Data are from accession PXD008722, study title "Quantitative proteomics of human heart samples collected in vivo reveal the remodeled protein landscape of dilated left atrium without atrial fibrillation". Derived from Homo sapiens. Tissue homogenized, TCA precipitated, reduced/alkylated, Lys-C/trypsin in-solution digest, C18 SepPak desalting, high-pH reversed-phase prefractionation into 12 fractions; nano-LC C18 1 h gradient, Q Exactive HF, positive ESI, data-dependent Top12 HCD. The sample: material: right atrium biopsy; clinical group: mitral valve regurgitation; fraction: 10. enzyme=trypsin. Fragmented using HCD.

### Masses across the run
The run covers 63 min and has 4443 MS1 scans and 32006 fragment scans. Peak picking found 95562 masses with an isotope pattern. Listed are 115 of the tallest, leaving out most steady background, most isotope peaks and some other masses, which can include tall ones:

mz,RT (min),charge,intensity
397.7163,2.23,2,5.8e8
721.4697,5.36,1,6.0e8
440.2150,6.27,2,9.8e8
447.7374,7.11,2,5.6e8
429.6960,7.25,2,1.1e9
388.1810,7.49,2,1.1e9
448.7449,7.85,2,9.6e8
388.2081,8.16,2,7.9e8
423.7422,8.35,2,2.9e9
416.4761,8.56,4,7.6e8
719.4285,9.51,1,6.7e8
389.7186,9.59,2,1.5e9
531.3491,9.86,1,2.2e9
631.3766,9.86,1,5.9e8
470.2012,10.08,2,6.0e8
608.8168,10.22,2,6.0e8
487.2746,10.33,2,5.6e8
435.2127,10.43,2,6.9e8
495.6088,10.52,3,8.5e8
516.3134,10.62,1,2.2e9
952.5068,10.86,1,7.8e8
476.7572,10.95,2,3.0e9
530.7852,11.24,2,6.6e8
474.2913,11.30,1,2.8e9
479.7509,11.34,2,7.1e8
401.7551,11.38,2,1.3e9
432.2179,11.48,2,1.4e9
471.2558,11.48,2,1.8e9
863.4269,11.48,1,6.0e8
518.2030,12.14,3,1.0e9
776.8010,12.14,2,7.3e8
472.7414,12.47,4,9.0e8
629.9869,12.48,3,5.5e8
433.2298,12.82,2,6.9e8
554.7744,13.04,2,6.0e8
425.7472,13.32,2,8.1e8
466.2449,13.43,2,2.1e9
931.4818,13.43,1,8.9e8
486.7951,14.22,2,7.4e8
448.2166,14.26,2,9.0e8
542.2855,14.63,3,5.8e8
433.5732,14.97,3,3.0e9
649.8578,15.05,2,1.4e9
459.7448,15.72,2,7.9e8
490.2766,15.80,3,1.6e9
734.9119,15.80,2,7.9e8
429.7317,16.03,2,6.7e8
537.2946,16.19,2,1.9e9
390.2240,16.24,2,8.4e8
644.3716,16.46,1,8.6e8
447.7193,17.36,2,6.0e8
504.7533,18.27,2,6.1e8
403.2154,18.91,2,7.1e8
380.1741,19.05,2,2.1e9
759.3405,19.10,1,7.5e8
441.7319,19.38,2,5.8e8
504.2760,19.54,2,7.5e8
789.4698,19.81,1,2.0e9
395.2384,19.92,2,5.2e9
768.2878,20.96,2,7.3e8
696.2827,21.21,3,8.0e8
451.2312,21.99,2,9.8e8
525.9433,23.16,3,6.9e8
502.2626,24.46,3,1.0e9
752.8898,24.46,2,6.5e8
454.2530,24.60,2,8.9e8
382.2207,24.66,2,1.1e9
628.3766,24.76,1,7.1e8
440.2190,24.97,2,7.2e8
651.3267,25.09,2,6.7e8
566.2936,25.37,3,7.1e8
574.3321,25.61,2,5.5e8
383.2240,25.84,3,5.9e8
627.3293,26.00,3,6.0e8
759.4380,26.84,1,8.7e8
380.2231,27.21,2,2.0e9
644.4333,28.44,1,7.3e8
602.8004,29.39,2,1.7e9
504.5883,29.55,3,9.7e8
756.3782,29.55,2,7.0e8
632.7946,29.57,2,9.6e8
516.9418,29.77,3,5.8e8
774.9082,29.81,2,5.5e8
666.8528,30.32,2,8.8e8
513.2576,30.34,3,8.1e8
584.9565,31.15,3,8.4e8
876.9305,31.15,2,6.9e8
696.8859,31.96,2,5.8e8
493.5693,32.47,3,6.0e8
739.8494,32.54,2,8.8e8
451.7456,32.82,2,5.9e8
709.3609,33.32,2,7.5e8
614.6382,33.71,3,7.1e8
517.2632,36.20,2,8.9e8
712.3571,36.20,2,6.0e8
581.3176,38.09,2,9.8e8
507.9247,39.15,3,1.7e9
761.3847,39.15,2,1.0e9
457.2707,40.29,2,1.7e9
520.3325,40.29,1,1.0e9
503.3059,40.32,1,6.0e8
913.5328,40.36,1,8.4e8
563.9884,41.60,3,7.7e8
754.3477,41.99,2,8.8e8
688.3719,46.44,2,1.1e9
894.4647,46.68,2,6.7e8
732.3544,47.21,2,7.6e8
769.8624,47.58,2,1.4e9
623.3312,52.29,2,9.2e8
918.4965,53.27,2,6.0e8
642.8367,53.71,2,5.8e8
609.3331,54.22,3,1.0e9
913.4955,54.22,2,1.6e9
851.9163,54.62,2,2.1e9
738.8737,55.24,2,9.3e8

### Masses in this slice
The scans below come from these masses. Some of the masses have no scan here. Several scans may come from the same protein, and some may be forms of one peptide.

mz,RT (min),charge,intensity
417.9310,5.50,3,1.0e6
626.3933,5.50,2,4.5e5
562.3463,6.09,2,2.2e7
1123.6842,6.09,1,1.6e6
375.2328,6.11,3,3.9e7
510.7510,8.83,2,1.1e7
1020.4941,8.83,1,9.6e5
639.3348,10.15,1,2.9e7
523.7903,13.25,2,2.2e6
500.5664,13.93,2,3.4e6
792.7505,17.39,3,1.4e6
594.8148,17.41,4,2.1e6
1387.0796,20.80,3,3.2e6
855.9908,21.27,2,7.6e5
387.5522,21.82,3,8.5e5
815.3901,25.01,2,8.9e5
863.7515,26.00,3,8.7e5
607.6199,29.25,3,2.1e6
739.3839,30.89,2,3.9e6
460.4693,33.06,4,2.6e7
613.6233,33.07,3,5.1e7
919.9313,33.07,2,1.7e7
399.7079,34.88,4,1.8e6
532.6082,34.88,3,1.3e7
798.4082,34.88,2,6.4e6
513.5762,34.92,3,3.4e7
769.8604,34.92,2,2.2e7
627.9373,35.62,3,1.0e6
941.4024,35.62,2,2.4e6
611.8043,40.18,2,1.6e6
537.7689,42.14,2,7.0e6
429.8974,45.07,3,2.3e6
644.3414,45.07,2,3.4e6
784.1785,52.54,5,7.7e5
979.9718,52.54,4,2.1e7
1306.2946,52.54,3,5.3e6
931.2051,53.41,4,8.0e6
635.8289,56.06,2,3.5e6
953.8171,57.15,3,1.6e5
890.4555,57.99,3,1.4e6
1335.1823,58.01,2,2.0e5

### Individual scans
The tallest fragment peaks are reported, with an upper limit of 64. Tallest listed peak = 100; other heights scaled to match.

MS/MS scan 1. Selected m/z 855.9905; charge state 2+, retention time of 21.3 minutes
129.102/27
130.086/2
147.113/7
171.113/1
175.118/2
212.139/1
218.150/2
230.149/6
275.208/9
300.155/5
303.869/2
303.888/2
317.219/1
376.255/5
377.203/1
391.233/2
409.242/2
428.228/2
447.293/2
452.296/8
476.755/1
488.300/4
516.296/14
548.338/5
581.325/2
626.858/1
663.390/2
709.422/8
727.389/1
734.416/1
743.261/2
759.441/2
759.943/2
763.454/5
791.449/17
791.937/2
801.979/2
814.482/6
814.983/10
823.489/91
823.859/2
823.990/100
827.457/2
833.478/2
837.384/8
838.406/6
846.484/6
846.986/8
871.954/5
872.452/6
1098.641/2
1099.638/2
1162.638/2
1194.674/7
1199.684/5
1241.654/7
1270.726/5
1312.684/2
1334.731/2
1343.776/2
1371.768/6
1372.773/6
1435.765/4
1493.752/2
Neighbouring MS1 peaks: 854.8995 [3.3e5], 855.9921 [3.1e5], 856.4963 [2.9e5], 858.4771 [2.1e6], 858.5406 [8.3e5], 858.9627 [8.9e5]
Possible identities:
1. RM(+15.99)VIPNQPPLTATKK as its M+1 isotope - near certain, 99%
Source protein: Lipoma-preferred partner (LPP, Q93052)
Fragment matches:
| m/z | ion |
|---|---|
| 129.102 | y1-H2O+ |
| 130.086 | y1-NH3+ |
| 147.113 | y1+ |
| 275.208 | y2+ |
| 376.255 | y3+ |
| 428.228 | b7++ |
| 447.293 | y4+ |
| 452.296 | b4-CH4SO+ |
| 476.755 | b8++ |
| 488.300 | a4+ |
| 516.296 | b4+ |
| 548.338 | y5+ |
| 663.390 | b6-CH4SO+ |
| 727.389 | b6+ |
| 791.449 | b7-CH4SO+ |
| 823.489 | prec-CH4SO++ |
| 823.990 | prec-CH4SO++ iso1 |
| 846.484 | prec-H2O++ |
| 846.986 | prec-H2O++ iso1 |
| 1098.641 | b10-CH4SO+ |
| 1099.638 | b10-CH4SO+ iso1 |
| 1162.638 | b10+ |
| 1194.674 | y11+ |
| 1199.684 | b11-CH4SO+ |
| 1270.726 | b12-CH4SO+ |
| 1334.731 | b12+ |
| 1371.768 | b13-CH4SO+ |
| 1372.773 | b13-CH4SO+ iso1 |
| 1435.765 | b13+ |

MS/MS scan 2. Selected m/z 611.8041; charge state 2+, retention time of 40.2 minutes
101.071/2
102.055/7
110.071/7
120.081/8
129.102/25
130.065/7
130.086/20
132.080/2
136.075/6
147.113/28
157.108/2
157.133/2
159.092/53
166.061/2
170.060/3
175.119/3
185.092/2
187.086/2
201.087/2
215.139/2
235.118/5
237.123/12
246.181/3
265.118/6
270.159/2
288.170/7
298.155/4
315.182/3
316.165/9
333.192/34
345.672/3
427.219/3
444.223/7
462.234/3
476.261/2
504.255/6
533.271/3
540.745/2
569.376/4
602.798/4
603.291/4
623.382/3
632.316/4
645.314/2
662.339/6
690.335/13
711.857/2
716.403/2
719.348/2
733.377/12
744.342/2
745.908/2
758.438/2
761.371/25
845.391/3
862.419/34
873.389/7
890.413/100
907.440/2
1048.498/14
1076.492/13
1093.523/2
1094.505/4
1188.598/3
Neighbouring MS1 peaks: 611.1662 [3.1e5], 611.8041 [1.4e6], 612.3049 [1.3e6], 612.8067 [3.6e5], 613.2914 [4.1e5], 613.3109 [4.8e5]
Possible identities:
1. REAFWAEWK - near certain, 99%
Source protein: Telethonin (TCAP, O15273)
Fragment matches:
| m/z | ion |
|---|---|
| 102.055 | Imm-E |
| 120.081 | Imm-F |
| 129.102 | y1-H2O+ |
| 130.086 | y1-NH3+ |
| 147.113 | y1+ |
| 159.092 | Imm-W |
| 201.087 | EA internal |
| 315.182 | y2-H2O+ |
| 316.165 | y2-NH3+ |
| 333.192 | y2+ |
| 345.672 | b5++ |
| 444.223 | y3-H2O+ |
| 462.234 | y3+ |
| 476.261 | a4+ |
| 504.255 | b4+ |
| 533.271 | y4+ |
| 602.798 | prec-H2O++ |
| 603.291 | prec-NH3++ |
| 662.339 | a5+ |
| 690.335 | b5+ |
| 719.348 | y5+ |
| 733.377 | a6+ |
| 744.342 | b6-NH3+ |
| 761.371 | b6+ |
| 862.419 | a7+ |
| 873.389 | b7-NH3+ |
| 890.413 | b7+ |
| 1048.498 | a8+ |
| 1076.492 | b8+ |

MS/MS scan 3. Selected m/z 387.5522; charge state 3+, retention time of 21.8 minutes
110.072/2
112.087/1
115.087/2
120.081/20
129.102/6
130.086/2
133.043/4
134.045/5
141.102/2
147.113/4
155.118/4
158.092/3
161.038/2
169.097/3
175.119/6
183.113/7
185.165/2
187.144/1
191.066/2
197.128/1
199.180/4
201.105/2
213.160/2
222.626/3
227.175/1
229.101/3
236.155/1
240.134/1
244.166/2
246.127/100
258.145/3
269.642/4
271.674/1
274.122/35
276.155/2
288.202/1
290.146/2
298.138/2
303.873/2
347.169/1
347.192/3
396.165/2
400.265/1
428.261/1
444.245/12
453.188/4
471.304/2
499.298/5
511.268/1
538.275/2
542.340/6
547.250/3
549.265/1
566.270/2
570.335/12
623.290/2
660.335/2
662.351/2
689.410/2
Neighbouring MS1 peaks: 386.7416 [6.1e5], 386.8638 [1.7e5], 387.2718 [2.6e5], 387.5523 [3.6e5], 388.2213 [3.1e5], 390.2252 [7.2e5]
Possible identities:
1. GRTLAAFPAEK - near certain, 99%
Source protein: Serine/threonine-protein phosphatase CPPED1 (CPPED1, Q9BRF8)
Fragment matches:
| m/z | ion |
|---|---|
| 112.087 | Imm-R-NH3 |
| 120.081 | Imm-F |
| 129.102 | y1-H2O+ |
| 130.086 | y1-NH3+ |
| 147.113 | y1+ |
| 158.092 | b3++ |
| 222.626 | y4++ |
| 258.145 | y2-H2O+ |
| 276.155 | y2+ |
| 298.138 | PAE internal |
| 347.192 | y3+ |
| 400.265 | a4+ |
| 428.261 | b4+ |
| 444.245 | y4+ |
| 471.304 | a5+ |
| 499.298 | b5+ |
| 542.340 | a6+ |
| 570.335 | b6+ |
| 662.351 | y6+ |

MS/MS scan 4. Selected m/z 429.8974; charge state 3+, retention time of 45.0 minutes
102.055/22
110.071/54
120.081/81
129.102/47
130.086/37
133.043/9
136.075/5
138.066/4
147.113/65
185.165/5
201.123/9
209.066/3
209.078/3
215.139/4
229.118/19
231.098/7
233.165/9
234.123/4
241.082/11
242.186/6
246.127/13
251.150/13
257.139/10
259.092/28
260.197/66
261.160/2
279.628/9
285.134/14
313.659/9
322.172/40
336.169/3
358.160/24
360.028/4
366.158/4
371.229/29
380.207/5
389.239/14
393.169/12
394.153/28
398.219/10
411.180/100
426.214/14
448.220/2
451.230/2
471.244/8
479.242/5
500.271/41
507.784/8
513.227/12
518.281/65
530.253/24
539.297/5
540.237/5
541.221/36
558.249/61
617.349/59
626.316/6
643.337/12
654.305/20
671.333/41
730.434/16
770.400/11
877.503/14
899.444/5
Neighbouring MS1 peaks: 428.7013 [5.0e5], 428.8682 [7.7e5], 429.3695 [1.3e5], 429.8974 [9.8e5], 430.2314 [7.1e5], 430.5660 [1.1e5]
Possible identities:
1. C(+57.02)LHFLVEELK - near certain, 99%
Source protein: Mitofusin-1 (MFN1, Q8IWA4)
Fragment matches:
| m/z | ion |
|---|---|
| 102.055 | Imm-E |
| 110.071 | Imm-H |
| 120.081 | Imm-F |
| 129.102 | y1-H2O+ |
| 130.086 | y1-NH3+ |
| 133.043 | a1+ |
| 147.113 | y1+ |
| 201.123 | VE-CO internal |
| 229.118 | VE internal |
| 231.098 | EE-CO internal |
| 233.165 | FL-CO internal |
| 241.082 | EE-H2O internal |
| 242.186 | y2-H2O+ |
| 246.127 | a2+ |
| 251.150 | LH internal |
| 257.139 | HF-CO internal |
| 259.092 | EE internal |
| 260.197 | y2+ |
| 261.160 | FL internal |
| 279.628 | b4++ |
| 285.134 | HF internal |
| 336.169 | b5++ |
| 358.160 | VEE internal |
| 371.229 | y3-H2O+ |
| 389.239 | y3+ |
| 393.169 | b3-H2O+ |
| 398.219 | LHF internal |
| 411.180 | b3+ |
| 471.244 | LVEE internal |
| 500.271 | y4-H2O+ |
| 507.784 | y8++ |
| 518.281 | y4+ |
| 530.253 | a4+ |
| 540.237 | b4-H2O+ |
| 558.249 | b4+ |
| 617.349 | y5+ |
| 643.337 | a5+ |
| 671.333 | b5+ |
| 730.434 | y6+ |
| 770.400 | b6+ |
| 877.503 | y7+ |
| 899.444 | b7+ |

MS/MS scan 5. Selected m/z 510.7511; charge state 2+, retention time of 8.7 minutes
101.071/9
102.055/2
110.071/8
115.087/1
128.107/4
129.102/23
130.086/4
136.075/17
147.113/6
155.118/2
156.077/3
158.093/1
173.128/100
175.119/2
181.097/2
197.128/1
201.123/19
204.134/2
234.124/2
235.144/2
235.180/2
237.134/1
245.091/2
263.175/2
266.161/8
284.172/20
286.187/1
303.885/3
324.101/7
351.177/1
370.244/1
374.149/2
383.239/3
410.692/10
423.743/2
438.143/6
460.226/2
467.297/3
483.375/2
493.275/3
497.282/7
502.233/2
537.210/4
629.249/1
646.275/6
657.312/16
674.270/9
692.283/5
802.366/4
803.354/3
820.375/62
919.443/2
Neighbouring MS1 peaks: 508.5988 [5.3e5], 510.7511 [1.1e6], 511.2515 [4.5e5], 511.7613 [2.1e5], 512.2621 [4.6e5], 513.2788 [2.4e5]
Possible identities:
1. TVYC(+57.02)NVHK - near certain, 99%
Source protein: Transcription intermediary factor 1-beta (TRIM28, Q13263)
Fragment matches:
| m/z | ion |
|---|---|
| 110.071 | Imm-H |
| 129.102 | y1-H2O+ |
| 130.086 | y1-NH3+ |
| 136.075 | Imm-Y |
| 147.113 | y1+ |
| 173.128 | a2+ |
| 201.123 | b2+ |
| 237.134 | VH internal |
| 266.161 | y2-H2O+ |
| 284.172 | y2+ |
| 324.101 | YC(+57.02) internal |
| 351.177 | NVH internal |
| 374.149 | C(+57.02)NV internal |
| 383.239 | y3+ |
| 410.692 | y6++ |
| 438.143 | YC(+57.02)N internal |
| 460.226 | y7++ |
| 497.282 | y4+ |
| 502.233 | prec-NH3++ |
| 537.210 | VYC(+57.02)N internal |
| 657.312 | y5+ |
| 803.354 | y6-NH3+ |
| 820.375 | y6+ |
| 919.443 | y7+ |

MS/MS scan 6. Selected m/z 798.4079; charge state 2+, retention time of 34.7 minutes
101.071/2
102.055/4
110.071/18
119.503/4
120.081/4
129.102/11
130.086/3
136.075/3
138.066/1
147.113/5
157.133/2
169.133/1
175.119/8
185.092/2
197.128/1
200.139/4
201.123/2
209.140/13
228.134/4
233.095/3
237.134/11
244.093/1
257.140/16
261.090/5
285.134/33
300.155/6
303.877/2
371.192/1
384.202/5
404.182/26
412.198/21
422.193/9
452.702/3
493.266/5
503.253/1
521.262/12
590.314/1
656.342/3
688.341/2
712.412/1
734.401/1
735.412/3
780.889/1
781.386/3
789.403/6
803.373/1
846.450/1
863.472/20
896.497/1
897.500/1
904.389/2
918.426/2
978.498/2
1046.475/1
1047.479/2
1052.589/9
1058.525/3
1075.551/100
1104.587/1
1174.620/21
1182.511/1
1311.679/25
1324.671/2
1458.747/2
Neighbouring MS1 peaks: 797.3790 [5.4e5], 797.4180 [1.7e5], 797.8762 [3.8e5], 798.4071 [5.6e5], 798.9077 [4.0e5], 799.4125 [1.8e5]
Possible identities:
1. HFHVPDQGINIYR - near certain, 99%
Source protein: Actin-binding LIM protein 1 (ABLIM1, O14639)
Fragment matches:
| m/z | ion |
|---|---|
| 101.071 | Imm-Q |
| 110.071 | Imm-H |
| 120.081 | Imm-F |
| 136.075 | Imm-Y |
| 169.133 | VP-CO internal |
| 175.119 | y1+ |
| 197.128 | VP internal |
| 200.139 | IN-CO internal |
| 209.140 | HV-CO internal |
| 228.134 | IN internal |
| 237.134 | HV internal |
| 244.093 | DQ internal |
| 257.140 | a2+ |
| 285.134 | b2+ |
| 384.202 | FHV internal |
| 404.182 | b3-H2O+ |
| 422.193 | b3+ |
| 493.266 | a4+ |
| 503.253 | b4-H2O+ |
| 521.262 | b4+ |
| 656.342 | y11++ |
| 735.412 | y6+ |
| 789.403 | prec-H2O++ |
| 846.450 | y7-NH3+ |
| 863.472 | y7+ |
| 918.426 | b8+ |
| 978.498 | y8+ |
| 1058.525 | y9-NH3+ |
| 1075.551 | y9+ |
| 1174.620 | y10+ |
| 1311.679 | y11+ |
| 1458.747 | y12+ |

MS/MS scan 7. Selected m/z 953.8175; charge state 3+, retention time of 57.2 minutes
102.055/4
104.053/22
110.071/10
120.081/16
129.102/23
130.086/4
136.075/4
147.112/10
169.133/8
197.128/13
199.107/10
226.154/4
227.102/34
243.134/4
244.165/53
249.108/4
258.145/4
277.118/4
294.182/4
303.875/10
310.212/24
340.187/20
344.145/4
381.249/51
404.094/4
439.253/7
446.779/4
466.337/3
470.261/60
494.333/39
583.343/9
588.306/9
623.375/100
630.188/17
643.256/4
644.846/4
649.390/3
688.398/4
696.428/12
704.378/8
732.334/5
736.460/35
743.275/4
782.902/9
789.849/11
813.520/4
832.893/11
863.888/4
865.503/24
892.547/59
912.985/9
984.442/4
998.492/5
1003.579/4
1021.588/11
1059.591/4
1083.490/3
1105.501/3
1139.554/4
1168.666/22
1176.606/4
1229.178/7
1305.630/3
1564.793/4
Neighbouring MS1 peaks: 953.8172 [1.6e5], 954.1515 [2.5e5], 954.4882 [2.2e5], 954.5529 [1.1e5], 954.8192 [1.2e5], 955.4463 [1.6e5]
Possible identities:
1. C(+39.99)EMPELVQHKLDDIFEPVLIPEPK - likely, 70%
Source protein: Cytoskeleton-associated protein 5 (CKAP5, Q14008), if the peptide is right
Fragment matches:
| m/z | ion |
|---|---|
| 102.055 | Imm-E |
| 104.053 | Imm-M |
| 110.071 | Imm-H |
| 120.081 | Imm-F |
| 129.102 | y1-H2O+ |
| 130.086 | y1-NH3+ |
| 147.112 | y1+ |
| 226.154 | y2-H2O+ |
| 244.165 | y2+ |
| 310.212 | PVL internal |
| 340.187 | PEL internal |
| 344.145 | LDD internal |
| 404.094 | b3+ |
| 439.253 | PELV internal |
| 446.779 | y8++ |
| 470.261 | y4+ |
| 583.343 | y5+ |
| 630.188 | b5+ |
| 649.390 | PVLIPE internal |
| 696.428 | y6+ |
| 732.334 | b12++ |
| 743.275 | b6+ |
| 789.849 | b13++ |
| 892.547 | y8+ |
| 984.442 | b16++ |
| 1003.579 | y9-H2O+ |
| 1021.588 | y9+ |
| 1168.666 | y10+ |

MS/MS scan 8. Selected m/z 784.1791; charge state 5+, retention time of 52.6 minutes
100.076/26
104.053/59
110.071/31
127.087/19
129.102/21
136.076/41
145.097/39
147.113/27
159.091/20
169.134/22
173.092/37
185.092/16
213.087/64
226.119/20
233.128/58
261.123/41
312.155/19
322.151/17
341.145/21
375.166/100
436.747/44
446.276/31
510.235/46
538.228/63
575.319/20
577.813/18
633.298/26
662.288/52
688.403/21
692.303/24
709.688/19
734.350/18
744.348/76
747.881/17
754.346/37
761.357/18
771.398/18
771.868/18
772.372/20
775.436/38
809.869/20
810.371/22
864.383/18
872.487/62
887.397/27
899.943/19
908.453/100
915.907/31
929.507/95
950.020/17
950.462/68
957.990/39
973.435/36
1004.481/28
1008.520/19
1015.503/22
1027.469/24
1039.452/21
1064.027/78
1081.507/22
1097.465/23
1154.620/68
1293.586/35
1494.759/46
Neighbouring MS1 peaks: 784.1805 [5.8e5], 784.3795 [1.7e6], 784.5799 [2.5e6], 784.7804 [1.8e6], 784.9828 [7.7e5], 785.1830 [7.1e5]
Possible identities:
1. ATPYNYPVPVRDDGNMPDVPSHPQDPQGPSLEWLK - very likely, 90%
Source protein: NADH dehydrogenase [ubiquinone] 1 alpha subcomplex subunit 3 (NDUFA3, O95167)
Fragment matches:
| m/z | ion |
|---|---|
| 104.053 | Imm-M |
| 110.071 | Imm-H |
| 129.102 | y1-H2O+ |
| 136.076 | Imm-Y |
| 145.097 | a2+ |
| 147.113 | y1+ |
| 159.091 | Imm-W |
| 173.092 | b2+ |
| 185.092 | PS internal |
| 213.087 | PD internal |
| 226.119 | PQ internal |
| 233.128 | PY-CO internal |
| 261.123 | PY internal |
| 312.155 | PDV internal |
| 322.151 | PSH internal |
| 341.145 | PQD internal |
| 375.166 | PYN internal |
| 436.747 | y7++ |
| 446.276 | y3+ |
| 538.228 | PYNY internal |
| 575.319 | y4+ |
| 577.813 | y10++ |
| 633.298 | PDVPSH internal |
| 662.288 | PSHPQD internal |
| 688.403 | y5+ |
| 692.303 | b6-H2O+ |
| 709.688 | y19+++ |
| 734.350 | PYNYPV internal |
| 747.881 | y13++ |
| 775.436 | y6+ |
| 872.487 | y7+ |
| 887.397 | b16-NH3++ |
| 899.943 | y16-NH3++ |
| 908.453 | y16++ |
| 929.507 | y8+ |
| 957.990 | y17++ |
| 1004.481 | y27+++ |
| 1015.503 | y18++ |
| 1064.027 | y19++ |
| 1154.620 | y10+ |
| 1494.759 | y13+ |

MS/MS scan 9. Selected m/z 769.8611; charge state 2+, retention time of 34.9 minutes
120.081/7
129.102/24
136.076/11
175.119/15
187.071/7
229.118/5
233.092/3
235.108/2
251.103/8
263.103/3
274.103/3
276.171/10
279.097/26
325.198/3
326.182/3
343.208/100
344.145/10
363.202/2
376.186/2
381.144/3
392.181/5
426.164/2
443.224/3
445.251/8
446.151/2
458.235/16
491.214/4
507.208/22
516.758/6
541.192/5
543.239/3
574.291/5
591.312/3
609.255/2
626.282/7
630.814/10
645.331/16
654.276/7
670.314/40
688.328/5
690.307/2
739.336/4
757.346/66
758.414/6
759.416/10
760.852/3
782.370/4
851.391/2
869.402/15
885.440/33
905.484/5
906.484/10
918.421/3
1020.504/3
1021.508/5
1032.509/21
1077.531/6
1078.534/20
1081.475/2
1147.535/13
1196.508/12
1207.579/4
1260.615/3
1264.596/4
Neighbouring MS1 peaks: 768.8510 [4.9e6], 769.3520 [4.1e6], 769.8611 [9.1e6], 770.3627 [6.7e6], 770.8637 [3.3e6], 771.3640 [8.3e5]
Possible identities:
1. YDLDFKSPDDPAR - near certain, 99%
Source protein: Beta-enolase (ENO3, P13929)
Fragment matches:
| m/z | ion |
|---|---|
| 120.081 | Imm-F |
| 136.076 | Imm-Y |
| 175.119 | y1+ |
| 229.118 | DL internal |
| 235.108 | DF-CO internal |
| 251.103 | a2+ |
| 263.103 | DF internal |
| 276.171 | FK internal |
| 279.097 | b2+ |
| 325.198 | y3-H2O+ |
| 326.182 | y3-NH3+ |
| 343.208 | y3+ |
| 344.145 | DLD internal |
| 363.202 | FKS internal |
| 376.186 | LDF internal |
| 392.181 | b3+ |
| 443.224 | y8++ |
| 458.235 | y4+ |
| 491.214 | DLDF internal |
| 507.208 | b4+ |
| 516.758 | y9++ |
| 626.282 | a5+ |
| 630.814 | y11++ |
| 654.276 | b5+ |
| 670.314 | y6+ |
| 688.328 | y12++ |
| 739.336 | y7-H2O+ |
| 757.346 | y7+ |
| 760.852 | prec-H2O++ |
| 782.370 | b6+ |
| 851.391 | b7-H2O+ |
| 869.402 | b7+ |
| 885.440 | y8+ |
| 1032.509 | y9+ |
| 1081.475 | b9+ |
| 1147.535 | y10+ |
| 1196.508 | b10+ |
| 1260.615 | y11+ |

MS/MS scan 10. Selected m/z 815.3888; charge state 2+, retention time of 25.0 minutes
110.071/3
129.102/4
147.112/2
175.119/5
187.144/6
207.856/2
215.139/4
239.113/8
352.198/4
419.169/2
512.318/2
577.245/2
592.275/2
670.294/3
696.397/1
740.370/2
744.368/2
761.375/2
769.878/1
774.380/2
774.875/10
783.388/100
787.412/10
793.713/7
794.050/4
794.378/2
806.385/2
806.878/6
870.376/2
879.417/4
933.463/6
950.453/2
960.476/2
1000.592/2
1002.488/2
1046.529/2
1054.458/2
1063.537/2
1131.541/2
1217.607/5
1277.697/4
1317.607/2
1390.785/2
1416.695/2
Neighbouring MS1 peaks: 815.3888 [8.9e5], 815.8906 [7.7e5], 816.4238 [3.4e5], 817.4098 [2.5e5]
Possible identities:
1. RLIEM(+15.99)TAEYAC(+57.02)TR - very likely, 90%
Source protein: Complex I assembly factor ACAD9, mitochondrial (ACAD9, Q9H845)
Fragment matches:
| m/z | ion |
|---|---|
| 175.119 | y1+ |
| 419.169 | y3-NH3+ |
| 512.318 | b4+ |
| 670.294 | y5+ |
| 783.388 | prec-CH4SO++ |
| 806.385 | prec-H2O++ |
| 806.878 | prec-NH3++ |
| 870.376 | y7+ |
| 960.476 | b8+ |
| 1054.458 | y9-CH4SO+ |

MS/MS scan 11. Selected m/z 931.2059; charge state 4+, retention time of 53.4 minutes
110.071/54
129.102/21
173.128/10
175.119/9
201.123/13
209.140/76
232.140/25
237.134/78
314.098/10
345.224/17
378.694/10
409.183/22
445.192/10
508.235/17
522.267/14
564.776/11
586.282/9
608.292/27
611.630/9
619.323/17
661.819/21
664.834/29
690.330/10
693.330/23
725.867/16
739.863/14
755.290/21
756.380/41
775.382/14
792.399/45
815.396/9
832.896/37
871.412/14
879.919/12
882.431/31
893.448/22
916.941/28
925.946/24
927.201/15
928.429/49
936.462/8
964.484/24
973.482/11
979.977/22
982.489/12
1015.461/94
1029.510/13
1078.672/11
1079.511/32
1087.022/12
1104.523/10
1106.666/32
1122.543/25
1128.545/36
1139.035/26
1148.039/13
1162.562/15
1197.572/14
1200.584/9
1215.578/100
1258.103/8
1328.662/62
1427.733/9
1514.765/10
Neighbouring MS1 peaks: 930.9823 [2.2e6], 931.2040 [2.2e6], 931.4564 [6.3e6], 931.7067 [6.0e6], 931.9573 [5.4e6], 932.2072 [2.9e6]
Possible identities: none found

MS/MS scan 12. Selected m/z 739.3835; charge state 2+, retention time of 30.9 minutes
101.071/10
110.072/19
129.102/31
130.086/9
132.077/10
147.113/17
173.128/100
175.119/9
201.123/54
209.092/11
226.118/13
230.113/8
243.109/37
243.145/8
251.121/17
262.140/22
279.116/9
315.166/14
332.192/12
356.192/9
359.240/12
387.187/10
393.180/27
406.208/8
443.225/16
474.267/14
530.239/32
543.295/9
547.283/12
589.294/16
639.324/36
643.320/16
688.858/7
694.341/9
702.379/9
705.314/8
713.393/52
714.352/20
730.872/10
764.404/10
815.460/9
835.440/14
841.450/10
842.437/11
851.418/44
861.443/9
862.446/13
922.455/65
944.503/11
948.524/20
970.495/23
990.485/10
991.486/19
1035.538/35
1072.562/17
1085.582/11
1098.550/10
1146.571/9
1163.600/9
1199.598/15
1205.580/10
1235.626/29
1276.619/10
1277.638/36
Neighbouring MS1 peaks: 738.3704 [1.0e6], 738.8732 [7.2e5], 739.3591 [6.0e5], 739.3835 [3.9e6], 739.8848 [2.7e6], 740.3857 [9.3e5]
Possible identities:
1. TVNQLAHALHMDK - near certain, 99%
Source protein: Mitofusin-1 (MFN1, Q8IWA4)
Fragment matches:
| m/z | ion |
|---|---|
| 101.071 | Imm-Q |
| 110.072 | Imm-H |
| 129.102 | y1-H2O+ |
| 130.086 | y1-NH3+ |
| 147.113 | y1+ |
| 173.128 | a2+ |
| 201.123 | b2+ |
| 243.109 | NQ internal |
| 262.140 | y2+ |
| 315.166 | b3+ |
| 356.192 | NQL internal |
| 393.180 | y3+ |
| 443.225 | b4+ |
| 530.239 | y4+ |
| 543.295 | b10++ |
| 639.324 | y11++ |
| 643.320 | y5+ |
| 688.858 | y12++ |
| 730.872 | prec-NH3++ |
| 764.404 | b7+ |
| 835.440 | b8+ |
| 851.418 | y7+ |
| 922.455 | y8+ |
| 948.524 | b9+ |
| 1035.538 | y9+ |
| 1085.582 | b10+ |
| 1146.571 | y10-NH3+ |
| 1163.600 | y10+ |
| 1199.598 | b11-NH3+ |
| 1277.638 | y11+ |

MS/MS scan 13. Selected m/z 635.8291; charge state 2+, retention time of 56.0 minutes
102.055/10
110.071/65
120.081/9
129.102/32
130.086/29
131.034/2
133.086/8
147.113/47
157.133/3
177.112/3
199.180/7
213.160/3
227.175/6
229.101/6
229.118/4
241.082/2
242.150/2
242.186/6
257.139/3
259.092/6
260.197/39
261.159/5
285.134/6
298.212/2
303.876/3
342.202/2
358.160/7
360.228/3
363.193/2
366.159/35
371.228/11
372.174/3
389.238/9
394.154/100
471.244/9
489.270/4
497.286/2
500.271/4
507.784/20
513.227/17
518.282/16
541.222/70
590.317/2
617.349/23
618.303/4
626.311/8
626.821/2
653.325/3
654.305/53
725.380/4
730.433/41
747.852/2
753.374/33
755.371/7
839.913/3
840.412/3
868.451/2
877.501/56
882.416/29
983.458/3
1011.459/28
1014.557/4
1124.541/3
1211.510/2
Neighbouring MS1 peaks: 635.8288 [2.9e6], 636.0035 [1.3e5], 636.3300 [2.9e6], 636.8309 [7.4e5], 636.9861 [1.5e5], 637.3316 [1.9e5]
Compared with scan 4, this peptide measures about 17.03 Da lighter. Shared peaks include scan 4's y1+, y2+, y3+, y4+, y5+, y6+, y7+ and y8++. Shifted by that mass: that scan's b3+ to 394.154, b4+ to 541.222, b5+ to 654.305, b6+ to 753.374, b7+ to 882.416.
Possible identities:
1. C(+39.99)LHFLVEELK - likely, 75%
Source protein: Mitofusin-1 (MFN1, Q8IWA4), if the peptide is right
Fragment matches:
| m/z | ion |
|---|---|
| 102.055 | Imm-E |
| 110.071 | Imm-H |
| 120.081 | Imm-F |
| 129.102 | y1-H2O+ |
| 130.086 | y1-NH3+ |
| 147.113 | y1+ |
| 213.160 | LV internal |
| 229.101 | a2+ |
| 229.118 | VE internal |
| 241.082 | EE-H2O internal |
| 242.186 | y2-H2O+ |
| 257.139 | HF-CO internal |
| 259.092 | EE internal |
| 260.197 | y2+ |
| 261.159 | FL internal |
| 285.134 | HF internal |
| 342.202 | LVE internal |
| 358.160 | VEE internal |
| 360.228 | FLV internal |
| 366.159 | a3+ |
| 371.228 | y3-H2O+ |
| 372.174 | EEL internal |
| 389.238 | y3+ |
| 394.154 | b3+ |
| 471.244 | LVEE internal |
| 489.270 | FLVE internal |
| 497.286 | HFLV internal |
| 500.271 | y4-H2O+ |
| 507.784 | y8++ |
| 513.227 | a4+ |
| 518.282 | y4+ |
| 541.222 | b4+ |
| 617.349 | y5+ |
| 626.311 | a5+ |
| 626.821 | prec-H2O++ |
| 654.305 | b5+ |
| 725.380 | a6+ |
| 730.433 | y6+ |
| 753.374 | b6+ |
| 877.501 | y7+ |
| 882.416 | b7+ |
| 983.458 | a8+ |
| 1011.459 | b8+ |
| 1014.557 | y8+ |
| 1124.541 | b9+ |

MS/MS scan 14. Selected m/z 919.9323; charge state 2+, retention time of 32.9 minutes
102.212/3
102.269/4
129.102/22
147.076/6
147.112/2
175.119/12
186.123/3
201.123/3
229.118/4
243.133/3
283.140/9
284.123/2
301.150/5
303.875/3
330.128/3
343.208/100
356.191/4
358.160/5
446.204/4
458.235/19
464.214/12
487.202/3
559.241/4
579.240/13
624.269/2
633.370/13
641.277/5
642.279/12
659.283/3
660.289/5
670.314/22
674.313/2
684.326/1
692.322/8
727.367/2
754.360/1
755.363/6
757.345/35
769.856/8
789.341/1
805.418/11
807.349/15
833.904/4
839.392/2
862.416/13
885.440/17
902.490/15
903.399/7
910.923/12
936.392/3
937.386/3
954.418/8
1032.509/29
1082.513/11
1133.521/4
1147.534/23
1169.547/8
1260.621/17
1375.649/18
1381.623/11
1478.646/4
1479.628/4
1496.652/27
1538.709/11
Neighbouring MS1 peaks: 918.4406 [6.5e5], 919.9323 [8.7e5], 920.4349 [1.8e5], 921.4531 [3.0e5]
Relative to scan 9, this peptide measures about 300.14 Da heavier. Shared peaks include that scan's y3+, y4+, y6+, y7+, y8+, y9+, y10+ and y11+. Moved by the same mass: scan 9's b2+ to 579.240 (b5+ here), b3+ to 692.322 (b6+ here), b4+ to 807.349 (b7+ here), b5+ to 954.418 (b8+ here), b6+ to 1082.513 (b9+ here).
Possible identities:
1. N(+0.98)GKYDLDFKSPDDPAR - near certain, 99%
Source protein: Beta-enolase (ENO3, P13929)
Fragment matches:
| m/z | ion |
|---|---|
| 175.119 | y1+ |
| 186.123 | GK internal |
| 201.123 | DL-CO internal |
| 229.118 | DL internal |
| 283.140 | b3-H2O+ |
| 284.123 | b3-NH3+ |
| 301.150 | b3+ |
| 343.208 | y3+ |
| 446.204 | b4-H2O+ |
| 458.235 | y4+ |
| 464.214 | b4+ |
| 579.240 | b5+ |
| 670.314 | y6+ |
| 674.313 | b6-H2O+ |
| 692.322 | b6+ |
| 757.345 | y7+ |
| 769.856 | y13++ |
| 789.341 | b7-H2O+ |
| 807.349 | b7+ |
| 833.904 | y14++ |
| 862.416 | y15++ |
| 885.440 | y8+ |
| 910.923 | prec-H2O++ |
| 937.386 | b8-NH3+ |
| 954.418 | b8+ |
| 1032.509 | y9+ |
| 1082.513 | b9+ |
| 1147.534 | y10+ |
| 1169.547 | b10+ |
| 1260.621 | y11+ |
| 1375.649 | y12+ |
| 1381.623 | b12+ |
| 1478.646 | b13-H2O+ |
| 1479.628 | b13-NH3+ |
| 1496.652 | b13+ |
| 1538.709 | y13+ |

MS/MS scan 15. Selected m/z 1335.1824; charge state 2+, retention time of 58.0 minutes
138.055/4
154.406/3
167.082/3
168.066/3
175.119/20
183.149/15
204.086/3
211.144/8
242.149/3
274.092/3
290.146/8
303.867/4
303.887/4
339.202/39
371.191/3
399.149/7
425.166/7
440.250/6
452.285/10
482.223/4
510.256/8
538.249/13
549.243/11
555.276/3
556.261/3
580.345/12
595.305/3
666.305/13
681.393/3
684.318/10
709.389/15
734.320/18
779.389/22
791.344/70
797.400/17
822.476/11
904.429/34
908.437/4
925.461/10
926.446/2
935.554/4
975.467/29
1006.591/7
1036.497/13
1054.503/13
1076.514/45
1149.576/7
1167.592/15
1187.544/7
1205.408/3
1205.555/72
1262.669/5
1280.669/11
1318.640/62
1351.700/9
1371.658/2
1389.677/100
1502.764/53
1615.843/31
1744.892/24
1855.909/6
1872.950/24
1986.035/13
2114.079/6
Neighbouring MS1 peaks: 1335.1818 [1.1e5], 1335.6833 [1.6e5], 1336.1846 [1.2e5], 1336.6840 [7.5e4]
Possible identities:
1. EDTPIQLQELLALETALGGQC(+57.02)VDR - near certain, 99%
Source protein: Telethonin (TCAP, O15273)
Fragment matches:
| m/z | ion |
|---|---|
| 175.119 | y1+ |
| 183.149 | PI-CO internal |
| 211.144 | PI internal |
| 242.149 | IQ internal |
| 290.146 | y2+ |
| 339.202 | PIQ internal |
| 371.191 | LQE internal |
| 425.166 | b4-H2O+ |
| 440.250 | TPIQ internal |
| 452.285 | PIQL internal |
| 538.249 | b5-H2O+ |
| 549.243 | y4+ |
| 556.261 | b5+ |
| 580.345 | PIQLQ internal |
| 666.305 | b6-H2O+ |
| 684.318 | b6+ |
| 709.389 | PIQLQE internal |
| 734.320 | y6+ |
| 779.389 | b7-H2O+ |
| 791.344 | y7+ |
| 797.400 | b7+ |
| 904.429 | y8+ |
| 908.437 | b8-NH3+ |
| 925.461 | b8+ |
| 975.467 | y9+ |
| 1036.497 | b9-H2O+ |
| 1054.503 | b9+ |
| 1076.514 | y10+ |
| 1149.576 | b10-H2O+ |
| 1167.592 | b10+ |
| 1187.544 | y11-H2O+ |
| 1205.555 | y11+ |
| 1262.669 | b11-H2O+ |
| 1280.669 | b11+ |
| 1318.640 | y12+ |
| 1351.700 | b12+ |
| 1371.658 | y13-H2O+ |
| 1389.677 | y13+ |
| 1502.764 | y14+ |
| 1615.843 | y15+ |
| 1744.892 | y16+ |
| 1855.909 | y17-NH3+ |
| 1872.950 | y17+ |
| 1986.035 | y18+ |
| 2114.079 | y19+ |

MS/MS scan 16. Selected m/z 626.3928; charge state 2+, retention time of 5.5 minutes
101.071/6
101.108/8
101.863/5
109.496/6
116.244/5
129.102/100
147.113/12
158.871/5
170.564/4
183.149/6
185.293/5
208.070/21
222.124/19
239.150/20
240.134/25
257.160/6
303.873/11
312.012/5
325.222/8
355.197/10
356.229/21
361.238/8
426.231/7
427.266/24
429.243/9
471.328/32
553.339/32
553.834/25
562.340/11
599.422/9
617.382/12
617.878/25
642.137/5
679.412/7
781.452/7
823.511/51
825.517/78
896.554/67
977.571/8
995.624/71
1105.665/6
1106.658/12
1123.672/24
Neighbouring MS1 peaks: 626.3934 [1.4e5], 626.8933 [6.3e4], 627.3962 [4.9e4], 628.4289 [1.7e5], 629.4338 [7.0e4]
Possible identities:
1. KQVAPEKPVKK - near certain, 99%
Source protein: Activated RNA polymerase II transcriptional coactivator p15 (SUB1, P53999)
Fragment matches:
| m/z | ion |
|---|---|
| 101.071 | Imm-Q |
| 101.108 | a1+ |
| 129.102 | y1-H2O+ |
| 147.113 | y1+ |
| 239.150 | b2-H2O+ |
| 240.134 | b2-NH3+ |
| 257.160 | b2+ |
| 325.222 | KPV internal |
| 355.197 | PEK internal |
| 356.229 | b3+ |
| 426.231 | APEK internal |
| 427.266 | b4+ |
| 471.328 | y4+ |
| 553.339 | b10++ |
| 553.834 | y10-NH3++ |
| 562.340 | y10++ |
| 599.422 | y5+ |
| 617.382 | prec-H2O++ |
| 617.878 | prec-NH3++ |
| 679.412 | PEKPVK internal |
| 781.452 | b7+ |
| 825.517 | y7+ |
| 896.554 | y8+ |
| 977.571 | b9+ |
| 995.624 | y9+ |
| 1105.665 | b10+ |
| 1106.658 | y10-NH3+ |
| 1123.672 | y10+ |

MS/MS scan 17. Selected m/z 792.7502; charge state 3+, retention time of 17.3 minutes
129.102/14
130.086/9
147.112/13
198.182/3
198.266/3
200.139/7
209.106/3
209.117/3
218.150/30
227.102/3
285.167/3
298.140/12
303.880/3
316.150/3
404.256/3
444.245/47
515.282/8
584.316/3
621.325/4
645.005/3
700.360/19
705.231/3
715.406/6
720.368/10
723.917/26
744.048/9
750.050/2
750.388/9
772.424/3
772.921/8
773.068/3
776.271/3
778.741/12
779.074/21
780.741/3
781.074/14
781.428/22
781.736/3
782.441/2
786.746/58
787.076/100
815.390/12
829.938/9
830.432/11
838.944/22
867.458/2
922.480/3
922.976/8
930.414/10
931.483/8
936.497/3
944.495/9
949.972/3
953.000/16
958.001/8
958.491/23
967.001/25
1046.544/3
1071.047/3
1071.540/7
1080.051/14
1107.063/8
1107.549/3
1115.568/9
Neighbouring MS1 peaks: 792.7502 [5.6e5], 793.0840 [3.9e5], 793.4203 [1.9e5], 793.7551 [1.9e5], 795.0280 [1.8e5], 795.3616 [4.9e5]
Possible identities:
1. QRRPLRPQVVTDDDGQAPEAK - near certain, 99%
Source protein: Adipocyte plasma membrane-associated protein (APMAP, Q9HDC9)
Fragment matches:
| m/z | ion |
|---|---|
| 129.102 | y1-H2O+ |
| 130.086 | y1-NH3+ |
| 147.112 | y1+ |
| 200.139 | y2-H2O+ |
| 218.150 | y2+ |
| 227.102 | PE internal |
| 285.167 | b2+ |
| 298.140 | APE internal |
| 316.150 | VTD internal |
| 404.256 | b6++ |
| 444.245 | y4+ |
| 515.282 | y5+ |
| 700.360 | y7+ |
| 715.406 | b12-NH3++ |
| 723.917 | b12++ |
| 772.424 | b13-H2O++ |
| 772.921 | b13-NH3++ |
| 781.428 | b13++ |
| 786.746 | prec-H2O+++ |
| 787.076 | prec-NH3+++ |
| 815.390 | y8+ |
| 829.938 | b14-H2O++ |
| 830.432 | b14-NH3++ |
| 838.944 | b14++ |
| 867.458 | b15++ |
| 922.480 | b16-H2O++ |
| 922.976 | b16-NH3++ |
| 930.414 | y9+ |
| 931.483 | b16++ |
| 958.001 | b17-H2O++ |
| 958.491 | b17-NH3++ |
| 967.001 | b17++ |
| 1046.544 | y19++ |
| 1071.047 | b19-H2O++ |
| 1071.540 | b19-NH3++ |
| 1080.051 | b19++ |
| 1107.063 | b20-NH3++ |
| 1115.568 | b20++ |

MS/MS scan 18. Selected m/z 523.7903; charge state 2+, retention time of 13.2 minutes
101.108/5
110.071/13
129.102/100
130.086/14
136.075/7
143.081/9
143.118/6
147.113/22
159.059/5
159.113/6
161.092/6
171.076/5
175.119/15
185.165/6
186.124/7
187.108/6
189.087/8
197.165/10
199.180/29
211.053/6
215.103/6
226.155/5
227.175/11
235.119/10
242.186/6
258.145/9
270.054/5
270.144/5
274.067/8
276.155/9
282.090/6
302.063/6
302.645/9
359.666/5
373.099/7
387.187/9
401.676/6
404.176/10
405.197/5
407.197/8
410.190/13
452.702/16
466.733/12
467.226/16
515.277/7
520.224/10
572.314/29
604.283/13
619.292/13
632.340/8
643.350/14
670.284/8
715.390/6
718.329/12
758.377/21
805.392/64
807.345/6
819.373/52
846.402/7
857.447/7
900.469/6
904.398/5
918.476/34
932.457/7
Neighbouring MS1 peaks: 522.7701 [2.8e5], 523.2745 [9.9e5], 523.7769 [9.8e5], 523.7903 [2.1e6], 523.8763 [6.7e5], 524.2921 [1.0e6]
Possible identities:
1. KLSVVDQ(+0.98)EK - near certain, 99%
Source protein: Beta-enolase (ENO3, P13929)
Fragment matches:
| m/z | ion |
|---|---|
| 101.108 | a1+ |
| 129.102 | y1-H2O+ |
| 130.086 | y1-NH3+ |
| 147.113 | y1+ |
| 242.186 | b2+ |
| 258.145 | y2-H2O+ |
| 276.155 | y2+ |
| 387.187 | y3-H2O+ |
| 405.197 | y3+ |
| 515.277 | prec-NH3++ |
| 520.224 | y4+ |
| 619.292 | y5+ |
| 805.392 | y7+ |
| 900.469 | b8+ |
| 918.476 | y8+ |

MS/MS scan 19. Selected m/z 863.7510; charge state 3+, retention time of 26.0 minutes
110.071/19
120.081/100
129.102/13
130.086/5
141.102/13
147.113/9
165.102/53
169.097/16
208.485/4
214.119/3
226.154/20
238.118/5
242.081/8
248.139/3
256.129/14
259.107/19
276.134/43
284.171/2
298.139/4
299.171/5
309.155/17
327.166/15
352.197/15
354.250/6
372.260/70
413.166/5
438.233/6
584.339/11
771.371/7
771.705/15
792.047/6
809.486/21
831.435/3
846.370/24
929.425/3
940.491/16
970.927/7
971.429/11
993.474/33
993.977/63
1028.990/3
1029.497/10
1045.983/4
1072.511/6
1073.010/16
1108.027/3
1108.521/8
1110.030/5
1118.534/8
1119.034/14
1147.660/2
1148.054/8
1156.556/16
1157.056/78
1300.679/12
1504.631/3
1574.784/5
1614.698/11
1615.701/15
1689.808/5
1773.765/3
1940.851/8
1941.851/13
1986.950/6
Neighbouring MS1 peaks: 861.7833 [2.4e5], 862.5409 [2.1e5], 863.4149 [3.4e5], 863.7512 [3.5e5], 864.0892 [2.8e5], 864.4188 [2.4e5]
Possible identities:
1. FQPASAPAEDC(+57.02)ISSSTEPKPDPKK as its M+2 isotope - very likely, 90%
Source protein: Cytoskeleton-associated protein 5 (CKAP5, Q14008)
Fragment matches:
| m/z | ion |
|---|---|
| 120.081 | Imm-F |
| 129.102 | y1-H2O+ |
| 130.086 | y1-NH3+ |
| 147.113 | y1+ |
| 238.118 | PAS-H2O internal |
| 248.139 | a2+ |
| 256.129 | PAS internal |
| 259.107 | b2-NH3+ |
| 276.134 | b2+ |
| 298.139 | PAE internal |
| 327.166 | PASA internal |
| 354.250 | y3-H2O+ |
| 372.260 | y3+ |
| 413.166 | PAED internal |
| 438.233 | PKPD internal |
| 584.339 | y5+ |
| 771.371 | y22+++ |
| 771.705 | y22+++ iso1 |
| 809.486 | y7+ |
| 993.474 | y18++ |
| 993.977 | y18++ iso1 |
| 1028.990 | y19++ |
| 1029.497 | y19++ iso1 |
| 1072.511 | y20++ |
| 1073.010 | y20++ iso1 |
| 1108.027 | y21++ |
| 1108.521 | y21++ iso1 |
| 1156.556 | y22++ |
| 1157.056 | y22++ iso1 |
| 1300.679 | y12+ |

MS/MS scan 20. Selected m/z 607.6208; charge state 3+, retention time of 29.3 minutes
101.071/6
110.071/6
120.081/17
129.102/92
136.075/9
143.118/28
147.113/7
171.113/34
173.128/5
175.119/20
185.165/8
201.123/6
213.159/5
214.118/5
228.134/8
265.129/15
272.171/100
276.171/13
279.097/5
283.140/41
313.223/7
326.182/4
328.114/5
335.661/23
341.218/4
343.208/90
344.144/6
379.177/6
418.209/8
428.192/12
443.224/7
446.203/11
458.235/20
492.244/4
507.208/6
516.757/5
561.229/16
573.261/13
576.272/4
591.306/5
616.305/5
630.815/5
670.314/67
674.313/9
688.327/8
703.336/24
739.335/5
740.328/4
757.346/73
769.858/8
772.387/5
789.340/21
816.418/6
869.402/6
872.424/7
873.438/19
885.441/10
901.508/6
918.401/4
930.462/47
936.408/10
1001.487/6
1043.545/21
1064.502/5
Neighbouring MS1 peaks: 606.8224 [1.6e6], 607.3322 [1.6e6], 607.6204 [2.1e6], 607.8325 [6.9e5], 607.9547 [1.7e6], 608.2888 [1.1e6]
Against scan 14, this peptide measures about 18.01 Da lighter. Shared peaks include that scan's y1+, y3+, y4+, y6+, y7+, y8+ and y13++. Moved by the same mass: that scan's b3+ to 283.140, b4+ to 446.203, b5+ to 561.229, b6+ to 674.313, b7+ to 789.340.
Possible identities:
1. N(-17.03)GKYDLDFKSPDDPAR - likely, 75%
Source protein: Beta-enolase (ENO3, P13929), if the peptide is right
Fragment matches:
| m/z | ion |
|---|---|
| 120.081 | Imm-F |
| 136.075 | Imm-Y |
| 175.119 | y1+ |
| 265.129 | b3-H2O+ |
| 276.171 | FK internal |
| 279.097 | YD internal |
| 283.140 | b3+ |
| 326.182 | y3-NH3+ |
| 328.114 | PDD internal |
| 335.661 | y6++ |
| 343.208 | y3+ |
| 344.144 | DLD internal |
| 379.177 | y7++ |
| 418.209 | a4+ |
| 428.192 | b4-H2O+ |
| 443.224 | y8++ |
| 446.203 | b4+ |
| 458.235 | y4+ |
| 507.208 | YDLD internal |
| 516.757 | y9++ |
| 561.229 | b5+ |
| 573.261 | y5+ |
| 576.272 | b10++ |
| 630.815 | y11++ |
| 670.314 | y6+ |
| 674.313 | b6+ |
| 688.327 | y12++ |
| 739.335 | y7-H2O+ |
| 757.346 | y7+ |
| 769.858 | y13++ |
| 789.340 | b7+ |
| 885.441 | y8+ |
| 918.401 | b8-H2O+ |
| 936.408 | b8+ |
| 1064.502 | b9+ |

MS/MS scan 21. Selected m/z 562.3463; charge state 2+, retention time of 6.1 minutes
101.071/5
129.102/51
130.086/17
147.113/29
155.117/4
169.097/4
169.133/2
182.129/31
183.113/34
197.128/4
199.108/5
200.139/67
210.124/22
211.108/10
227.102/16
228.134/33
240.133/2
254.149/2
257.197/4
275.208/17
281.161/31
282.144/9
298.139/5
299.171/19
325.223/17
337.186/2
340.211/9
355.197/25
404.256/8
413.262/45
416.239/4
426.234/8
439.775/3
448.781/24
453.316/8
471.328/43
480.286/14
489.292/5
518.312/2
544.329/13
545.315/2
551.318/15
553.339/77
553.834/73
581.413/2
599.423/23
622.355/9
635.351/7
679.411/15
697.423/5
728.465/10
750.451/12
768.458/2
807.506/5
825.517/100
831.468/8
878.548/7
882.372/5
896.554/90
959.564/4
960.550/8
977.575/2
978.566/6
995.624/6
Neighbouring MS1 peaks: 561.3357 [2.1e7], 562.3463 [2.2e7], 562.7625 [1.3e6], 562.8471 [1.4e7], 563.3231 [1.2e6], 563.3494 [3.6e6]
Compared with scan 16, this peptide measures about 128.09 Da lighter. Recurring here: that scan's y1+, y4+, y5+, y7+, y8+ and y9+. Moved by the same mass, divided by the ion's charge: scan 16's b3+ to 228.134 (b2+ here), b4+ to 299.171 (b3+ here), b10+ to 977.575 (b9+ here), b10++ to 489.292 (b9++ here).
Possible identities:
1. QVAPEKPVKK - near certain, 99%
Source protein: Activated RNA polymerase II transcriptional coactivator p15 (SUB1, P53999)
Fragment matches:
| m/z | ion |
|---|---|
| 101.071 | a1+ |
| 129.102 | y1-H2O+ |
| 130.086 | y1-NH3+ |
| 147.113 | y1+ |
| 169.097 | AP internal |
| 169.133 | PV-CO internal |
| 197.128 | PV internal |
| 199.108 | PE-CO internal |
| 200.139 | a2+ |
| 210.124 | b2-H2O+ |
| 211.108 | b2-NH3+ |
| 227.102 | PE internal |
| 228.134 | b2+ |
| 257.197 | y2-H2O+ |
| 275.208 | y2+ |
| 281.161 | b3-H2O+ |
| 282.144 | b3-NH3+ |
| 298.139 | APE internal |
| 299.171 | b3+ |
| 325.223 | KPV internal |
| 337.186 | PEK-H2O internal |
| 355.197 | PEK internal |
| 404.256 | y7-H2O++ |
| 413.262 | y7++ |
| 416.239 | b8-H2O++ |
| 426.234 | APEK internal |
| 439.775 | y8-H2O++ |
| 448.781 | y8++ |
| 453.316 | y4-H2O+ |
| 471.328 | y4+ |
| 480.286 | b9-H2O++ |
| 489.292 | b9++ |
| 551.318 | PEKPV internal |
| 553.339 | prec-H2O++ |
| 553.834 | prec-NH3++ |
| 599.423 | y5+ |
| 635.351 | b6-H2O+ |
| 679.411 | PEKPVK internal |
| 728.465 | y6+ |
| 807.506 | y7-H2O+ |
| 825.517 | y7+ |
| 831.468 | b8-H2O+ |
| 878.548 | y8-H2O+ |
| 896.554 | y8+ |
| 959.564 | b9-H2O+ |
| 960.550 | b9-NH3+ |
| 977.575 | b9+ |
| 995.624 | y9+ |

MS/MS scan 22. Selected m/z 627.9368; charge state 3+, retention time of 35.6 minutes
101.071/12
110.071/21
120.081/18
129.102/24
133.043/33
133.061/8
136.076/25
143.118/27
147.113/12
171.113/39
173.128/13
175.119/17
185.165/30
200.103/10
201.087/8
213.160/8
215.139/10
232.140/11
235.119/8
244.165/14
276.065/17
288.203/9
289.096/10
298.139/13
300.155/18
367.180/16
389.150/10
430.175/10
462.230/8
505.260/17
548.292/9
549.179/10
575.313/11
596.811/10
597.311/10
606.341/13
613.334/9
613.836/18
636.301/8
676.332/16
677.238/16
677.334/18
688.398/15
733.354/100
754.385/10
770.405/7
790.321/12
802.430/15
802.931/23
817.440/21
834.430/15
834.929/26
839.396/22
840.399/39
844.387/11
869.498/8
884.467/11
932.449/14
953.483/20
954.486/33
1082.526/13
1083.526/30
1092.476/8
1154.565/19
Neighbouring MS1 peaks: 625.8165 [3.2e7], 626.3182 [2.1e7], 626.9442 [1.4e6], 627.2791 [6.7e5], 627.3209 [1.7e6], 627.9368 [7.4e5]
Possible identities:
1. DC(+57.02)LC(+57.02)QLC(+57.02)AQPMSSSPK - near certain, 99%
Source protein: Actin-binding LIM protein 1 (ABLIM1, O14639)
Fragment matches:
| m/z | ion |
|---|---|
| 101.071 | Imm-Q |
| 129.102 | y1-H2O+ |
| 133.043 | Imm-C(cam) |
| 147.113 | y1+ |
| 244.165 | y2+ |
| 276.065 | b2+ |
| 367.180 | y7++ |
| 389.150 | b3+ |
| 505.260 | y5+ |
| 549.179 | b4+ |
| 636.301 | y6+ |
| 677.238 | b5+ |
| 733.354 | y7+ |
| 790.321 | b6+ |
| 844.387 | y8-NH3+ |
| 932.449 | y9+ |
| 1092.476 | y10+ |

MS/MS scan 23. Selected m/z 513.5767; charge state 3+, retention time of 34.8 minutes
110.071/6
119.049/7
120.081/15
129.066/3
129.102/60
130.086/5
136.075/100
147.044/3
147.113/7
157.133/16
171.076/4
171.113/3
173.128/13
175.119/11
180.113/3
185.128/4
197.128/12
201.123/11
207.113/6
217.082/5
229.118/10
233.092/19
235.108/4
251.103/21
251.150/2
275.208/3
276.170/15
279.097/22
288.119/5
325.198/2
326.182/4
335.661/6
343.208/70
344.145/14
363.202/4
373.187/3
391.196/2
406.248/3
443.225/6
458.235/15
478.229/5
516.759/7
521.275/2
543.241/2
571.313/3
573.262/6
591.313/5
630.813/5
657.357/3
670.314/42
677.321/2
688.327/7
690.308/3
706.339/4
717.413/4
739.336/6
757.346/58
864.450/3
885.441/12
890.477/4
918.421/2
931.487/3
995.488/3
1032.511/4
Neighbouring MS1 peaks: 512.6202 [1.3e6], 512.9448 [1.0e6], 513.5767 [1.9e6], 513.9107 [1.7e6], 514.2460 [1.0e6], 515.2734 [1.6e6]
The same neutral mass as scan 9, at another charge and at about the same time. Recurring here: scan 9's y6+, y7+, y8+, y8++, y9+, y9++, y11++ and y12++.
Possible identities:
1. YDLDFKSPDDPAR - near certain, 99%
Source protein: Beta-enolase (ENO3, P13929)
Fragment matches:
| m/z | ion |
|---|---|
| 120.081 | Imm-F |
| 136.075 | Imm-Y |
| 175.119 | y1+ |
| 201.123 | DL-CO internal |
| 229.118 | DL internal |
| 251.103 | a2+ |
| 276.170 | FK internal |
| 279.097 | b2+ |
| 325.198 | y3-H2O+ |
| 326.182 | y3-NH3+ |
| 335.661 | y6++ |
| 343.208 | y3+ |
| 344.145 | DLD internal |
| 363.202 | FKS internal |
| 391.196 | DFK internal |
| 443.225 | y8++ |
| 458.235 | y4+ |
| 478.229 | DFKS internal |
| 516.759 | y9++ |
| 573.262 | y5+ |
| 630.813 | y11++ |
| 670.314 | y6+ |
| 688.327 | y12++ |
| 739.336 | y7-H2O+ |
| 757.346 | y7+ |
| 885.441 | y8+ |
| 1032.511 | y9+ |

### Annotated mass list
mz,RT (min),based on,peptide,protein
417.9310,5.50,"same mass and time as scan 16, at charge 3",KQVAPEKPVKK,SUB1
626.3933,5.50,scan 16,KQVAPEKPVKK,SUB1
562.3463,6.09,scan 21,QVAPEKPVKK,SUB1
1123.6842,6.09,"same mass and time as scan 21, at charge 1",QVAPEKPVKK,SUB1
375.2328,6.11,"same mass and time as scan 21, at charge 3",QVAPEKPVKK,SUB1
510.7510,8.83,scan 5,TVYC(+57.02)NVHK,TRIM28
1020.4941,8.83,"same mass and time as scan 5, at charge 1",TVYC(+57.02)NVHK,TRIM28
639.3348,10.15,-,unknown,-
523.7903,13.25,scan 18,KLSVVDQ(+0.98)EK,ENO3
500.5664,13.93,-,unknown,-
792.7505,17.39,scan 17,QRRPLRPQVVTDDDGQAPEAK,APMAP
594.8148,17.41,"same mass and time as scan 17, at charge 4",QRRPLRPQVVTDDDGQAPEAK,APMAP
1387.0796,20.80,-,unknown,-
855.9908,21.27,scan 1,RM(+15.99)VIPNQPPLTATKK as its M+1 isotope,LPP
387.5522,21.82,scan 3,GRTLAAFPAEK,CPPED1
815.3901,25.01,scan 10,RLIEM(+15.99)TAEYAC(+57.02)TR,ACAD9
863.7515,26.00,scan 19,FQPASAPAEDC(+57.02)ISSSTEPKPDPKK as its M+2 isotope,CKAP5
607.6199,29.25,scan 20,N(-17.03)GKYDLDFKSPDDPAR (uncertain),"ENO3, if the peptide is right"
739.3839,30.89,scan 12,TVNQLAHALHMDK,MFN1
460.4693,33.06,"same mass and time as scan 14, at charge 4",N(+0.98)GKYDLDFKSPDDPAR,ENO3
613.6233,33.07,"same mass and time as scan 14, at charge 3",N(+0.98)GKYDLDFKSPDDPAR,ENO3
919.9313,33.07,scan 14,N(+0.98)GKYDLDFKSPDDPAR,ENO3
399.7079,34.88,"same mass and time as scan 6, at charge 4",HFHVPDQGINIYR,ABLIM1
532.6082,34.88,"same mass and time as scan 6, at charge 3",HFHVPDQGINIYR,ABLIM1
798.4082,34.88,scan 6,HFHVPDQGINIYR,ABLIM1
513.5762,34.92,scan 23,YDLDFKSPDDPAR,ENO3
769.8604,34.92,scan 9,YDLDFKSPDDPAR,ENO3
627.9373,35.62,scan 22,DC(+57.02)LC(+57.02)QLC(+57.02)AQPMSSSPK,ABLIM1
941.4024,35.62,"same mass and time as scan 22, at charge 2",DC(+57.02)LC(+57.02)QLC(+57.02)AQPMSSSPK,ABLIM1
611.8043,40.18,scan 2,REAFWAEWK,TCAP
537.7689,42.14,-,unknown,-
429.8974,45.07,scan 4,C(+57.02)LHFLVEELK,MFN1
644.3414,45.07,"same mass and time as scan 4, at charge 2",C(+57.02)LHFLVEELK,MFN1
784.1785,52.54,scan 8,ATPYNYPVPVRDDGNMPDVPSHPQDPQGPSLEWLK,NDUFA3
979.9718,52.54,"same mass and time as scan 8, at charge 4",ATPYNYPVPVRDDGNMPDVPSHPQDPQGPSLEWLK,NDUFA3
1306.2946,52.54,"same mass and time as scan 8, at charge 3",ATPYNYPVPVRDDGNMPDVPSHPQDPQGPSLEWLK,NDUFA3
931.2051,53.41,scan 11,unknown,-
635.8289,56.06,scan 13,C(+39.99)LHFLVEELK (uncertain),"MFN1, if the peptide is right"
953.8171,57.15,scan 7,C(+39.99)EMPELVQHKLDDIFEPVLIPEPK (uncertain),"CKAP5, if the peptide is right"
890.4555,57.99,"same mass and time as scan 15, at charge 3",EDTPIQLQELLALETALGGQC(+57.02)VDR,TCAP
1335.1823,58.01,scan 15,EDTPIQLQELLALETALGGQC(+57.02)VDR,TCAP

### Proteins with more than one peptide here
- Scans 2 and 15: 2 peptides of Telethonin (TCAP, O15273). These scans cover residues 18-26 and 107-130 of its 167 residues.
- Scans 4 and 12: 2 peptides of Mitofusin-1 (MFN1, Q8IWA4). These scans cover residues 138-150 and 260-269 of its 741 residues. Scan 13 may belong here too.
- Scans 6 and 22: 2 peptides of Actin-binding LIM protein 1 (ABLIM1, O14639). These scans cover residues 203-218 and 511-523 of its 778 residues.
- Scans 9, 14, 18 and 23: 3 peptides of Beta-enolase (ENO3, P13929). These scans cover residues 81-89 and 254-269 of its 434 residues. Scan 20 may belong here too.
- Scans 16 and 21: 2 peptides of Activated RNA polymerase II transcriptional coactivator p15 (SUB1, P53999). These scans cover residues 29-39 of its 127 residues.